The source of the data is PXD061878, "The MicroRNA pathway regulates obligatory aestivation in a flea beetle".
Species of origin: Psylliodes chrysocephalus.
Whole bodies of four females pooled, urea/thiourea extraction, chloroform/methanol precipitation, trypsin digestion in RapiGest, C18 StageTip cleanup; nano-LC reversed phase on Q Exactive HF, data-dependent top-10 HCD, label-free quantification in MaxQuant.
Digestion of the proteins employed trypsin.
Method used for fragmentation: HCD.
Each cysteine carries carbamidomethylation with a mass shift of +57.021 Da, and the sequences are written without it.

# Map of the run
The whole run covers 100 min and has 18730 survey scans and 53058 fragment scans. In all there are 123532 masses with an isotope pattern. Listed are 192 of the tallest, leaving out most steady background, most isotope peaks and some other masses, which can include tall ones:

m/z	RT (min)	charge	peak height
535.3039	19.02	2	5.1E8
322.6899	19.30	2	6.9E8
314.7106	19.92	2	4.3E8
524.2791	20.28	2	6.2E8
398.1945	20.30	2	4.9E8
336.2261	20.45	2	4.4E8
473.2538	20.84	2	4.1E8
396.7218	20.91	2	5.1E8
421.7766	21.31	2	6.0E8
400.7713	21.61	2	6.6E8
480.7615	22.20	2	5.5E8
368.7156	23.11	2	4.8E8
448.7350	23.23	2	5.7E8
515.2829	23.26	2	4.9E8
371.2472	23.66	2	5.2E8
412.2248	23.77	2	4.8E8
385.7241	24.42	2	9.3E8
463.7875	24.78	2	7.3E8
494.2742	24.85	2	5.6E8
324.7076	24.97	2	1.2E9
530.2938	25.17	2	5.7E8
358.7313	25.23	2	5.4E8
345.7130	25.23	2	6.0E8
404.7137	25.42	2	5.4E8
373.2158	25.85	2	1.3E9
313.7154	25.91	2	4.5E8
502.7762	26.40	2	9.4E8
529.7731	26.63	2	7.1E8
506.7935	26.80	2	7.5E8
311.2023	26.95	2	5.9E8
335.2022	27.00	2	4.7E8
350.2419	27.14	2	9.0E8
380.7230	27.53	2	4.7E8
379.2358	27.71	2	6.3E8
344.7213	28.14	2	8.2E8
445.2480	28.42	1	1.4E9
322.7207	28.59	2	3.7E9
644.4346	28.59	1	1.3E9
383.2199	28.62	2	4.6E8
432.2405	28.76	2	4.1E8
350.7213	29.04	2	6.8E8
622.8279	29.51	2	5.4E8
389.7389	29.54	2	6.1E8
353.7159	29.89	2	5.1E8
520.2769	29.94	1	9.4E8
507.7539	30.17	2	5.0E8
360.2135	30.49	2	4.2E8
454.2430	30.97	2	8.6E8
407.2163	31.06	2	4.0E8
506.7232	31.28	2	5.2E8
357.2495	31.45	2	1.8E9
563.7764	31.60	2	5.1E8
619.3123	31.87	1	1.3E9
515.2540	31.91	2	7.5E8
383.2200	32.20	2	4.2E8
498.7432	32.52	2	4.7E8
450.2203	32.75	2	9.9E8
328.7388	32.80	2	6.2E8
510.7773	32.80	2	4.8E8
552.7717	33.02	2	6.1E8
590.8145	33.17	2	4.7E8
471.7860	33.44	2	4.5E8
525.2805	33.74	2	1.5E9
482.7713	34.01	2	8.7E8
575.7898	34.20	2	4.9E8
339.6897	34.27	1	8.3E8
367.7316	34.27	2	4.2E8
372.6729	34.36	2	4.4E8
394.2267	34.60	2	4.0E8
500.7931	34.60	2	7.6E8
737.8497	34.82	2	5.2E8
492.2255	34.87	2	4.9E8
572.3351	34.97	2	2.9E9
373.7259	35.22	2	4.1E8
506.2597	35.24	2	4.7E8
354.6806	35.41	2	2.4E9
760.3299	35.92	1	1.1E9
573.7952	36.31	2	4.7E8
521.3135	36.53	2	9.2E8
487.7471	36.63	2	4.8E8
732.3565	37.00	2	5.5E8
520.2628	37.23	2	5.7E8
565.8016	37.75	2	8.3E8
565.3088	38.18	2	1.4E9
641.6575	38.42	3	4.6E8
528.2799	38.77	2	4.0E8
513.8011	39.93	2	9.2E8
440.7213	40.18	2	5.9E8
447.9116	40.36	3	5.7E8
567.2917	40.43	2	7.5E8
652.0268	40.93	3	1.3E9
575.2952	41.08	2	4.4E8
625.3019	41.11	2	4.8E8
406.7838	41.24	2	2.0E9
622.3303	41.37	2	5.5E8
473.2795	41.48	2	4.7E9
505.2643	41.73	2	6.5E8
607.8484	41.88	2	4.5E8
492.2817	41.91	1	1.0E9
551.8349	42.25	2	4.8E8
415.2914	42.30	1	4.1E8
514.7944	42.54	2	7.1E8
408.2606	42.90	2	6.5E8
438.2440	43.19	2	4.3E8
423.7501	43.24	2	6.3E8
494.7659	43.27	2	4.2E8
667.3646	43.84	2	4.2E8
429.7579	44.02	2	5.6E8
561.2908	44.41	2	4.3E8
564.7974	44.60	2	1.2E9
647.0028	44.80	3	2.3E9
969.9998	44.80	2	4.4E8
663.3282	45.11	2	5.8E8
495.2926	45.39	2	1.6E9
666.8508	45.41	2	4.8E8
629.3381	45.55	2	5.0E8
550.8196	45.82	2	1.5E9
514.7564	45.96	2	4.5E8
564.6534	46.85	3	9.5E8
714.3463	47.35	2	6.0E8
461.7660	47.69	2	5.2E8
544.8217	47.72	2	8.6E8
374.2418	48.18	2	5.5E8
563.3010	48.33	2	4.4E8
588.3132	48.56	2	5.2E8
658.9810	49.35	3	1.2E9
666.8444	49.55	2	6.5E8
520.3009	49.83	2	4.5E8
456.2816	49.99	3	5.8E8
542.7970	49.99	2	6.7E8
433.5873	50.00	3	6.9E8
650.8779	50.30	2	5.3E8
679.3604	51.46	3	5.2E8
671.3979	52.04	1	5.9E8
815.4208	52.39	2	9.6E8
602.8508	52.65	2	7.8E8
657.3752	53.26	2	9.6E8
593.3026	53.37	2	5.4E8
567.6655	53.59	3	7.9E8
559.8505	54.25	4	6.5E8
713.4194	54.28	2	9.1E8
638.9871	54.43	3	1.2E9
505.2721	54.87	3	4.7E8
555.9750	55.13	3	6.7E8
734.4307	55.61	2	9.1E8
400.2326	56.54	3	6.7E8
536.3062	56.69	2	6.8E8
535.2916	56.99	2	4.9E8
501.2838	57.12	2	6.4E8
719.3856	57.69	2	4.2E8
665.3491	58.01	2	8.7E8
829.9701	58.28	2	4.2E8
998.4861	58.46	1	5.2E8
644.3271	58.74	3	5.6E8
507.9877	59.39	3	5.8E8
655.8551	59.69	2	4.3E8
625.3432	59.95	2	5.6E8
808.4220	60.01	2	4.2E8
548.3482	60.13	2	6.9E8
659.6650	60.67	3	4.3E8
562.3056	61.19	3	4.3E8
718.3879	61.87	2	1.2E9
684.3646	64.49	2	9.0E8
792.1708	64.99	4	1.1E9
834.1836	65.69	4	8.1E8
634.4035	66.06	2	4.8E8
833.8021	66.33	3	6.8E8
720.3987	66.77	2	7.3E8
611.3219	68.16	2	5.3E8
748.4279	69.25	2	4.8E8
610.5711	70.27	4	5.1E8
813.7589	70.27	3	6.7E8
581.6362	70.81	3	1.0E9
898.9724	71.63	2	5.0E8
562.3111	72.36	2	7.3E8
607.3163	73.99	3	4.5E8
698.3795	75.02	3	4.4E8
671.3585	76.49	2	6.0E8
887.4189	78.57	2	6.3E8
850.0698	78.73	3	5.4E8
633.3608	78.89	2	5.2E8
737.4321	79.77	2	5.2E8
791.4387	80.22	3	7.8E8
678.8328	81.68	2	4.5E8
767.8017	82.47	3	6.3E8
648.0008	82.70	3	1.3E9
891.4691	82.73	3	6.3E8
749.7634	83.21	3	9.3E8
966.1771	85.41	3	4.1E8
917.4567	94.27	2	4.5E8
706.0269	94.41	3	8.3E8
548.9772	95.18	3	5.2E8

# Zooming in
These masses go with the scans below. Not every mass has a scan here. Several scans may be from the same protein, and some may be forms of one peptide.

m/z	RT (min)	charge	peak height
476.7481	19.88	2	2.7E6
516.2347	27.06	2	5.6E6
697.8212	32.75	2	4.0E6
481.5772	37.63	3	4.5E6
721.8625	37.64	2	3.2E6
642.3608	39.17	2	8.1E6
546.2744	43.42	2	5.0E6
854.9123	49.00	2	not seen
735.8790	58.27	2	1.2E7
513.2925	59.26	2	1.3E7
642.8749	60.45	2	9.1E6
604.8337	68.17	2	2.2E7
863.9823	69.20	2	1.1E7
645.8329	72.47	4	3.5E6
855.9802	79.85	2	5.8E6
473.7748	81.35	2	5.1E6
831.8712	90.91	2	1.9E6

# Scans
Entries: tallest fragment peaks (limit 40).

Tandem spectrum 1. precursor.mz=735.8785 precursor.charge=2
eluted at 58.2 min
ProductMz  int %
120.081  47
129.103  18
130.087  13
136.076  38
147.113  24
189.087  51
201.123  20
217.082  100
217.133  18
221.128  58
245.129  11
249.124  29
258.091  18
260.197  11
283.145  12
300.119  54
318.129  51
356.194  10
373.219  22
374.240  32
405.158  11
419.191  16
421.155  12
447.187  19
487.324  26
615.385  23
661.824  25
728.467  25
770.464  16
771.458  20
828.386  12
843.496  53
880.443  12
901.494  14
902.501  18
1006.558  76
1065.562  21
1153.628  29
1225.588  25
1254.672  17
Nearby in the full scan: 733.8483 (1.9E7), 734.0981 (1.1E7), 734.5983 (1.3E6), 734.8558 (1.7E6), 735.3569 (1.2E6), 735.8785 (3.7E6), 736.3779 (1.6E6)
Match: SETFYDIQLNIK - very strong, 99%
Marked peaks:
120.081,Imm-F
129.103,y1-H2O
130.087,y1-NH3
136.076,Imm-Y
147.113,y1
189.087,a2
217.082,b2
221.128,int. TF-CO
249.124,int. TF
260.197,y2
300.119,b3-H2O
318.129,b3
356.194,int. QLN
374.240,y3
447.187,b4-H2O
487.324,y4
615.385,y5
728.467,y6
843.496,y7
1006.558,y8
1153.628,y9
1254.672,y10

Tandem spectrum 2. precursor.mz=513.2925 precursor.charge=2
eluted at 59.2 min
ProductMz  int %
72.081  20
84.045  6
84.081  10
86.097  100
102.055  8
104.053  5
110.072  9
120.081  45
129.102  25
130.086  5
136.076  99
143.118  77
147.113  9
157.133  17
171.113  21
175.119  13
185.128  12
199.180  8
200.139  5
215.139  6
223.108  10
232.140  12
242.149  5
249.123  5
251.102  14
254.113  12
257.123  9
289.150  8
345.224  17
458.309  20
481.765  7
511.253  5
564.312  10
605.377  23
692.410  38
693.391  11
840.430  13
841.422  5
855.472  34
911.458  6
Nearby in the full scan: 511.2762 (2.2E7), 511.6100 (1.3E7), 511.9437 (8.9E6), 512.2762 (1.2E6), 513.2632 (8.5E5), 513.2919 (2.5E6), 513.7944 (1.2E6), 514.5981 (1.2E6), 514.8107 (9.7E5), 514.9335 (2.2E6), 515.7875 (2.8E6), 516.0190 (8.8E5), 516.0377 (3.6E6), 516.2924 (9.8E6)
Match: GIYSFLIGR - very strong, 99%
Marked peaks:
86.097,Imm-L/I
120.081,Imm-F
136.076,Imm-Y
143.118,a2
171.113,b2
175.119,y1
223.108,int. YS-CO
232.140,y2
251.102,int. YS
345.224,y3
458.309,y4
511.253,int. IYSF
605.377,y5
692.410,y6
855.472,y7

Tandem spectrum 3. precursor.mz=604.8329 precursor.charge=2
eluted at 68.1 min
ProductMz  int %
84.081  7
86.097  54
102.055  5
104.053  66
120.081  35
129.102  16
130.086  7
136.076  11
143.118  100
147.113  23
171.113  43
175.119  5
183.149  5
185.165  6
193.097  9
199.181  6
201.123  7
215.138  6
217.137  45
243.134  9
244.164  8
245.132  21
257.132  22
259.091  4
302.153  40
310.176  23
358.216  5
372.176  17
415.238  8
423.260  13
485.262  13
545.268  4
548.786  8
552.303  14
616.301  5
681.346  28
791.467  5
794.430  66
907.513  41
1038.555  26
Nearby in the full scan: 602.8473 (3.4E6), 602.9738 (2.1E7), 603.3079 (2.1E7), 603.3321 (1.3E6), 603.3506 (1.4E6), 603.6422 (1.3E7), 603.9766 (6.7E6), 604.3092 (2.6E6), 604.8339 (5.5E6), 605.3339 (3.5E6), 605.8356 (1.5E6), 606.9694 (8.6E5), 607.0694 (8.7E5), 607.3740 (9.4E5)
Match: GIMLLEELYK - very strong, 99%
Marked peaks:
84.081,Imm-K-NH3
86.097,Imm-L/I
102.055,Imm-E
104.053,Imm-M
129.102,y1-H2O
130.086,y1-NH3
136.076,Imm-Y
143.118,a2
147.113,y1
171.113,b2
215.138,int. LE-CO
217.137,int. IM-CO
243.134,int. LE
245.132,int. IM
259.091,int. EE
302.153,b3
310.176,y2
358.216,int. IML
372.176,int. LEE
415.238,b4
423.260,y3
485.262,int. LLEE
552.303,y4
681.346,y5
794.430,y6
907.513,y7
1038.555,y8

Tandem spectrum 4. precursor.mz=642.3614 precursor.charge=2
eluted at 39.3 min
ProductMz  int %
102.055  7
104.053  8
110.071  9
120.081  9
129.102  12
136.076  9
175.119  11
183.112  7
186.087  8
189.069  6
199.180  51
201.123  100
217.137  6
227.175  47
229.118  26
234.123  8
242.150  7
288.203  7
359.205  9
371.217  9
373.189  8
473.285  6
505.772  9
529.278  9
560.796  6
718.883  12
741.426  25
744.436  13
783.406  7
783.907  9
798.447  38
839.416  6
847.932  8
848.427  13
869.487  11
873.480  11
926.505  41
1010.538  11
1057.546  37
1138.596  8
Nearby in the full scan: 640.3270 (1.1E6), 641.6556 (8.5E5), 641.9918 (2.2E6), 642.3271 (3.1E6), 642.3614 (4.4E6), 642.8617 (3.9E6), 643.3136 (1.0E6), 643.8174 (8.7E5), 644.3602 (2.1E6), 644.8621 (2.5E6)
Match: ILMGAGPATISPR - very strong, 99%
Marked peaks:
104.053,Imm-M
175.119,y1
183.112,int. IS-H2O
186.087,int. GAG
189.069,int. MG
199.180,a2
201.123,int. IS
227.175,b2
359.205,y3
371.217,y7 2+
373.189,int. LMGA
529.278,y11 2+
741.426,y7
798.447,y8
869.487,y9
926.505,y10
1057.546,y11
Likely interfering peptide: DLEEANIQHEGTLANLR (3+, m/z 641.66): b2 229.118, y2 288.203, y4 473.285, y7 744.436, y8 873.480, y9 1010.538, y10 1138.596

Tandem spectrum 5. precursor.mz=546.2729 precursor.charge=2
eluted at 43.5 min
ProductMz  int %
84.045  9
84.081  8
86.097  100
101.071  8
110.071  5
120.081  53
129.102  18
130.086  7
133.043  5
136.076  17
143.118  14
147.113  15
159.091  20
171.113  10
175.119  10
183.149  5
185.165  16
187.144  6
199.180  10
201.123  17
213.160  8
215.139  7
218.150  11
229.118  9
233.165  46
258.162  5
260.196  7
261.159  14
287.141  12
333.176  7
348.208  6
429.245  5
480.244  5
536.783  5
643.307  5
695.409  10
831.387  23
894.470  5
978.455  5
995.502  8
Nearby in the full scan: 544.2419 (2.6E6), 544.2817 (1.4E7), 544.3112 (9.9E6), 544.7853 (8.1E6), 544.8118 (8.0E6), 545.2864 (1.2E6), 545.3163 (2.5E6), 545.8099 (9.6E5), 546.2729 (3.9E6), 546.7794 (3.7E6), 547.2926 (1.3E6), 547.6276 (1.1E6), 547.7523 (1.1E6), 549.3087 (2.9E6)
Match: LFSTYFDAK - very strong, 99%
Marked peaks:
84.081,Imm-K-NH3
86.097,Imm-L/I
120.081,Imm-F
129.102,y1-H2O
130.086,y1-NH3
136.076,Imm-Y
147.113,y1
201.123,y2-NH3
218.150,y2
233.165,a2
261.159,b2
333.176,y3
480.244,y4
643.307,y5
831.387,y7
978.455,y8

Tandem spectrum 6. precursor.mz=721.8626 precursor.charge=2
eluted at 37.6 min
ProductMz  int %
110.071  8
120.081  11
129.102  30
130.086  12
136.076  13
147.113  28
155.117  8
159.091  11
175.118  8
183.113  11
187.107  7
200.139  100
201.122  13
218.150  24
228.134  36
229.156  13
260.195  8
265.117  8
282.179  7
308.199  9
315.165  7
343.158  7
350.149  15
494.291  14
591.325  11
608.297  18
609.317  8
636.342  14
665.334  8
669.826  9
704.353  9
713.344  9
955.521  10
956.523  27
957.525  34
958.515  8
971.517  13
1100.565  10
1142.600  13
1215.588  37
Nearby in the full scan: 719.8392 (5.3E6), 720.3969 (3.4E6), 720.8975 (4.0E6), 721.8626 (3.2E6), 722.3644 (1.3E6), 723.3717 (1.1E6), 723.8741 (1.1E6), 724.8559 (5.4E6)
Match: NIDESFKDYIAK - very strong, 99%
Marked peaks:
120.081,Imm-F
129.102,y1-H2O
130.086,y1-NH3
136.076,Imm-Y
147.113,y1
200.139,a2
201.122,y2-NH3
218.150,y2
228.134,b2
315.165,a3
343.158,b3
494.291,y4
608.297,y10 2+
609.317,y5
713.344,precursor-NH3 2+
971.517,y8
1100.565,y9
1215.588,y10

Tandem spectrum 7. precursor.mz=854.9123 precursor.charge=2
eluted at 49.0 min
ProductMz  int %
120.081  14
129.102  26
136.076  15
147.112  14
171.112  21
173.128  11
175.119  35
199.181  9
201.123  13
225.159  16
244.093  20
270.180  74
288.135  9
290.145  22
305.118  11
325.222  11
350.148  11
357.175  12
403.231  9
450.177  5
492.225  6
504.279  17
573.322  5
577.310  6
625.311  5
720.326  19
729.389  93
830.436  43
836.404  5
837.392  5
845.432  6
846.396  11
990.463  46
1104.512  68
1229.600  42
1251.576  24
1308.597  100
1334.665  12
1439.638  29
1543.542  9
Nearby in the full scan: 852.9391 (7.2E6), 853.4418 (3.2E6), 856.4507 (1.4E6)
Match: IGVMGFNCTPQTIDR - very strong, 99%
Marked peaks:
120.081,Imm-F
171.112,b2
175.119,y1
270.180,b3
288.135,int. GVM
290.145,y2
403.231,y3
450.177,int. MGFN
504.279,y4
720.326,y12 2+
729.389,y6
830.436,y7
846.396,precursor-NH3 2+
990.463,y8
1104.512,y9
1251.576,y10
1308.597,y11
1439.638,y12

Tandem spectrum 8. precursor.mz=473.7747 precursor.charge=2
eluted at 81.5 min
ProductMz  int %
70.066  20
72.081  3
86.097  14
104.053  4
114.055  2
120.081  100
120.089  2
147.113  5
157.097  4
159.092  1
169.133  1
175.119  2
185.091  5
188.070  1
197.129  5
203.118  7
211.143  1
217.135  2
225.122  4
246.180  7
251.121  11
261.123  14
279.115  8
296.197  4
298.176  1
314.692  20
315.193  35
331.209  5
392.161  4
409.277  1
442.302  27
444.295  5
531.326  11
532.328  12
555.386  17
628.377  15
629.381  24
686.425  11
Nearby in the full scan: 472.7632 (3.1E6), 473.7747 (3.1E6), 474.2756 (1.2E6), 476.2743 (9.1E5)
Match: (+42.01)-AFMIPVVK - very strong, 99%
Marked peaks:
70.066,Imm-P
72.081,Imm-V
86.097,Imm-L/I
104.053,Imm-M
114.055,b1
120.081,Imm-F
147.113,y1
169.133,int. PV-CO
197.129,int. PV
211.143,int. IP
246.180,y2
251.121,int. FM-CO
261.123,b2
279.115,int. FM
296.197,int. PVV
392.161,b3
442.302,y4
555.386,y5
686.425,y6

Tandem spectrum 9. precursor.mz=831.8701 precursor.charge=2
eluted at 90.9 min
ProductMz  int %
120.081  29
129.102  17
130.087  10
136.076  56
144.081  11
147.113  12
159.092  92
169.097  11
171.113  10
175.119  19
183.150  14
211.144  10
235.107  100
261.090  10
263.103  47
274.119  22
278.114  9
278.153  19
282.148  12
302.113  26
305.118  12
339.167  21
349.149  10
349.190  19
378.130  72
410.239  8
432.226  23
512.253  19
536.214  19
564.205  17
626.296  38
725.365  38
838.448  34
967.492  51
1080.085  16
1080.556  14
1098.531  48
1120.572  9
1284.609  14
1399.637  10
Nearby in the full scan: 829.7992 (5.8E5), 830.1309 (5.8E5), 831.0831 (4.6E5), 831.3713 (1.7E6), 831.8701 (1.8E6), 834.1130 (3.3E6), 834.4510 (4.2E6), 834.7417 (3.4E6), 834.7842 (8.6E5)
Match: DFDWMELVNYAMK selected as M+1 - very strong, 99%
Marked peaks:
120.081,Imm-F
129.102,y1-H2O
130.087,y1-NH3
136.076,Imm-Y
147.113,y1
159.092,Imm-W
235.107,a2
261.090,int. ME
263.103,b2
274.119,int. DW-CO
278.114,int. NY
278.153,y2
302.113,int. DW
349.149,int. NYA
349.190,y3
378.130,b3
512.253,y4
536.214,a4
564.205,b4
626.296,y5
725.365,y6
838.448,y7
967.492,y8
1098.531,y9
1284.609,y10
1399.637,y11

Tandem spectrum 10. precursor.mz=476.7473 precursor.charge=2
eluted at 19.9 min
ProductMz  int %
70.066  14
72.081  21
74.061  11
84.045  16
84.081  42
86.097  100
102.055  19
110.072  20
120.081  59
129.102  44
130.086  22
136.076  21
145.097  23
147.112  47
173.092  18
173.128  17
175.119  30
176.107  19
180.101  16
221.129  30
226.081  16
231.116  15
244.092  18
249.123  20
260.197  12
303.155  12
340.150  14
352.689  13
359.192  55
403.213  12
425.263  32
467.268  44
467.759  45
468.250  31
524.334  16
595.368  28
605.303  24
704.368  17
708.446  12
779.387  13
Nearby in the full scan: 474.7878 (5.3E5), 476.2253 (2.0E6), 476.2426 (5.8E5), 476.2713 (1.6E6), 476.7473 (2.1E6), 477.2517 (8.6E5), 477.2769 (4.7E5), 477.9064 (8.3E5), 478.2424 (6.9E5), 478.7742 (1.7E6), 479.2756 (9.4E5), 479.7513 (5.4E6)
Match: FTVHSFSK - very strong, 99%
Marked peaks:
72.081,Imm-V
74.061,Imm-T
84.081,Imm-K-NH3
110.072,Imm-H
120.081,Imm-F
129.102,y1-H2O
130.086,y1-NH3
147.112,y1
221.129,a2
249.123,b2
303.155,y5 2+
352.689,y6 2+
403.213,y7 2+
605.303,y5
704.368,y6

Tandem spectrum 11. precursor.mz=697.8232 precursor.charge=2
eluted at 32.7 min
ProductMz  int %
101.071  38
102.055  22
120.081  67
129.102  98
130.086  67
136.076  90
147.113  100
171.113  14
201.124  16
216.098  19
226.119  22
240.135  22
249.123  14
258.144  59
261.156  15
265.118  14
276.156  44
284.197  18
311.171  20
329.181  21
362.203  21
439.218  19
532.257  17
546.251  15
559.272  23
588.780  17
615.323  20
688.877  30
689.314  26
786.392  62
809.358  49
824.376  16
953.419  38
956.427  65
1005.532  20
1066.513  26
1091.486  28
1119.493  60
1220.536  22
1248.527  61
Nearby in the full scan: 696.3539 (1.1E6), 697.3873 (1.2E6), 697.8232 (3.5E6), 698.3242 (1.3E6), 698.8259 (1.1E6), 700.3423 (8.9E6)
Match: FNDRFEFYEK - strong, 90%
Marked peaks:
102.055,Imm-E
120.081,Imm-F
129.102,y1-H2O
130.086,y1-NH3
136.076,Imm-Y
147.113,y1
258.144,y2-H2O
276.156,y2
439.218,y3
689.314,precursor-NH3 2+
809.358,b6
956.427,b7
1119.493,b8
1220.536,a9
1248.527,b9

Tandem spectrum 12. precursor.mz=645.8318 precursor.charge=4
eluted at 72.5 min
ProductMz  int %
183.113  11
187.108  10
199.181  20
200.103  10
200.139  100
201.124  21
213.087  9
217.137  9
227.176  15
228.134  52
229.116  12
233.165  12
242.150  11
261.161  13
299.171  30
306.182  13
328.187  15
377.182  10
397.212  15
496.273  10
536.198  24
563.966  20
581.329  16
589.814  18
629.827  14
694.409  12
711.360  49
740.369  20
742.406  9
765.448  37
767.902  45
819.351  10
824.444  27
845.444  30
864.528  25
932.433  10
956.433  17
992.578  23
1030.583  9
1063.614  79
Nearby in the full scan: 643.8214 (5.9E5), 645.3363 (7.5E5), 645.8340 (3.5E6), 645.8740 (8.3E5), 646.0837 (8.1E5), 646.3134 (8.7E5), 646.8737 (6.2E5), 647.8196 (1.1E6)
Match: AGFTPDTELLLYEEIRPNMIEK selected as M+1 - strong, 90%
Marked peaks:
377.182,b4
629.827,y10 2+
711.360,y11 2+
767.902,y12 2+
819.351,b8
824.444,y13 2+
932.433,b9

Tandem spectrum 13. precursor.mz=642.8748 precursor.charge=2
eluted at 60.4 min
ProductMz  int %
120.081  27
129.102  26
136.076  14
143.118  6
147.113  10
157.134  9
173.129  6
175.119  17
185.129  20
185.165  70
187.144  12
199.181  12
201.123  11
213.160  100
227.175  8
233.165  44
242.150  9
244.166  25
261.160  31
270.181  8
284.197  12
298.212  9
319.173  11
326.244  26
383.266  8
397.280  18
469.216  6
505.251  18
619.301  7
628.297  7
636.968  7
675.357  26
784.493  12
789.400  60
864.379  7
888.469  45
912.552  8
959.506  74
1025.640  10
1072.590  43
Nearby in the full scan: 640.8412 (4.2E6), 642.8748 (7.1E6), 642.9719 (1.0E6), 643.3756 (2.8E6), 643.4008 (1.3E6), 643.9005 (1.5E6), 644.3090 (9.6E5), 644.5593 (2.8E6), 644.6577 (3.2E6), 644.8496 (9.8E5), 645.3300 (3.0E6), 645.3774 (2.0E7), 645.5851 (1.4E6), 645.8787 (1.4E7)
Match: VLIAVNGLWGSR - very strong, 99%
Marked peaks:
157.134,int. IA-CO
175.119,y1
185.129,int. IA
185.165,a2
199.181,int. LI-CO
213.160,b2
227.175,int. LI
284.197,int. IAV
298.212,int. LIA
319.173,y3
326.244,b3
397.280,b4
505.251,y4
675.357,y6
789.400,y7
888.469,y8
959.506,y9
1072.590,y10

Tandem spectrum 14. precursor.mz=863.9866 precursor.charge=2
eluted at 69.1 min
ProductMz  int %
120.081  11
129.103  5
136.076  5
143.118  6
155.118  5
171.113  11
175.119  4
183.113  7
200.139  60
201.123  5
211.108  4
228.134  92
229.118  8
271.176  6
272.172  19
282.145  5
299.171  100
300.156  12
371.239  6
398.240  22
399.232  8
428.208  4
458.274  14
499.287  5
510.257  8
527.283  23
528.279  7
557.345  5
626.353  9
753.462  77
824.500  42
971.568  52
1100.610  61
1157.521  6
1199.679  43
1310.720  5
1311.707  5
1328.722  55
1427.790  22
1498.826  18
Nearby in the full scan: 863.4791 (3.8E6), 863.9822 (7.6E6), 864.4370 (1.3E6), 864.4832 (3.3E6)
Match: unassigned

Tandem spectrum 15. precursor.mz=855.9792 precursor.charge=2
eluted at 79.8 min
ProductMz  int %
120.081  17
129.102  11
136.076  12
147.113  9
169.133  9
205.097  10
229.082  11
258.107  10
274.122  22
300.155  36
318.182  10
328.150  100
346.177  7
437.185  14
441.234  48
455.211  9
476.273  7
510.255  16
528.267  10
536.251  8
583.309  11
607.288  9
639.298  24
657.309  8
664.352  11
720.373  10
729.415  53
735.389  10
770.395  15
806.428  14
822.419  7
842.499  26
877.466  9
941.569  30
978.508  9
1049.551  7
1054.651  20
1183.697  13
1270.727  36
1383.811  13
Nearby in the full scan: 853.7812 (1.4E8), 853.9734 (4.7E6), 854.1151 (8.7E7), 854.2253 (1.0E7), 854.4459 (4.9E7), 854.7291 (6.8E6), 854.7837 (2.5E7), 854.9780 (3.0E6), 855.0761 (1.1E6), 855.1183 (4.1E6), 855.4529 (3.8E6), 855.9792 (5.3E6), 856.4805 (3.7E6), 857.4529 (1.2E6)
Match: (+42.01)-ADVLSEIVLPEDLKK - very strong, 99%
Marked peaks:
129.102,y1-H2O
147.113,y1
229.082,b2
300.155,a3
328.150,b3
441.234,b4
455.211,int. LPED
510.255,b5-H2O
528.267,b5
583.309,int. PEDLK
639.298,b6-H2O
657.309,b6
729.415,y6
770.395,b7
842.499,y7
941.569,y8
1054.651,y9
1183.697,y10
1270.727,y11
1383.811,y12

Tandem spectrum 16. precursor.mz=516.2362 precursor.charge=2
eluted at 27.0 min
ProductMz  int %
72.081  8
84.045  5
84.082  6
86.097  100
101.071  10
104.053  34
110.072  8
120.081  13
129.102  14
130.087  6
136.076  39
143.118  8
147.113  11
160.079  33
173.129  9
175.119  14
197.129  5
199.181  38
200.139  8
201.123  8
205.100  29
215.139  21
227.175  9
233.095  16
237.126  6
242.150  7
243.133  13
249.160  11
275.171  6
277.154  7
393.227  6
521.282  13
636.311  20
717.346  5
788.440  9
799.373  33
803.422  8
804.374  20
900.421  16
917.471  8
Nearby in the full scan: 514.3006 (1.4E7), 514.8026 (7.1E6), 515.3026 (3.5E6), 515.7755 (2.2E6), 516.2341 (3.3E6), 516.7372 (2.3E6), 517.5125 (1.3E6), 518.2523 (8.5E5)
Match: MTYDQFAR - very strong, 99%
Marked peaks:
84.045,Imm-Q-NH3
101.071,Imm-Q
104.053,Imm-M
120.081,Imm-F
136.076,Imm-Y
175.119,y1
205.100,a2
233.095,b2
393.227,y3
521.282,y4
636.311,y5
799.373,y6
900.421,y7

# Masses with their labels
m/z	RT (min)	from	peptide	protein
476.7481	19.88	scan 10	FTVHSFSK	Ubiquitin carboxyl-terminal hydrolase 7 (A0A9P0CJ07)
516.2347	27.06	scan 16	MTYDQFAR	Ubiquitin carboxyl-terminal hydrolase 7 (A0A9P0CJ07)
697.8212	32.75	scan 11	FNDRFEFYEK	Ubiquitin carboxyl-terminal hydrolase 7 (A0A9P0CJ07)
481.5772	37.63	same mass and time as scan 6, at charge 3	NIDESFKDYIAK	Ubiquitin carboxyl-terminal hydrolase 7 (A0A9P0CJ07)
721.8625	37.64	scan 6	NIDESFKDYIAK	Ubiquitin carboxyl-terminal hydrolase 7 (A0A9P0CJ07)
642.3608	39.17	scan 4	ILMGAGPATISPR	Alanine--glyoxylate aminotransferase (A0A9P0DAQ4)
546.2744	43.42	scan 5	LFSTYFDAK	Delta(14)-sterol reductase (A0A9P0GMB6)
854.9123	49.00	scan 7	IGVMGFNCTPQTIDR	Alanine--glyoxylate aminotransferase (A0A9P0DAQ4)
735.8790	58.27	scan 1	SETFYDIQLNIK	Ubiquitin carboxyl-terminal hydrolase 7 (A0A9P0CJ07)
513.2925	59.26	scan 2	GIYSFLIGR	Delta(14)-sterol reductase (A0A9P0GMB6)
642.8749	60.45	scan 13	VLIAVNGLWGSR	Alanine--glyoxylate aminotransferase (A0A9P0DAQ4)
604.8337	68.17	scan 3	GIMLLEELYK	Mitochondrial fission 1 protein (A0A9P0CC70)
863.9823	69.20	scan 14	unknown	-
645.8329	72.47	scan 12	AGFTPDTELLLYEEIRPNMIEK selected as M+1	Ubiquitin carboxyl-terminal hydrolase 7 (A0A9P0CJ07)
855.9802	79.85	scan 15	(+42.01)-ADVLSEIVLPEDLKK	Mitochondrial fission 1 protein (A0A9P0CC70)
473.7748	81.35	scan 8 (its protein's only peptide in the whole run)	(+42.01)-AFMIPVVK	Uncharacterized protein (A0A9P0G9L6) (rests on one peptide)
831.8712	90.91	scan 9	DFDWMELVNYAMK selected as M+1	Alanine--glyoxylate aminotransferase (A0A9P0DAQ4)

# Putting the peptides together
- Scans 1, 6, 10, 11, 12 and 16: 6 peptides of Ubiquitin carboxyl-terminal hydrolase 7 (PSYICH_LOCUS1985, A0A9P0CJ07). These scans cover residues 83-90, 360-371, 375-386, 437-446, 740-761 and 832-839 of its 1118 residues.
- Scans 2 and 5: 2 peptides of Delta(14)-sterol reductase (PSYICH_LOCUS14448, A0A9P0GMB6). These scans cover residues 286-294 and 403-411 of its 665 residues.
- Scans 3 and 15: 2 peptides of Mitochondrial fission 1 protein (PSYICH_LOCUS608, A0A9P0CC70). These scans cover residues 2-16 and 54-63 of its 151 residues.
- Scans 4, 7, 9 and 13: 4 peptides of Alanine--glyoxylate aminotransferase (PSYICH_LOCUS15400, A0A9P0DAQ4). These scans cover residues 19-31, 95-106, 323-335 and 355-369 of its 388 residues.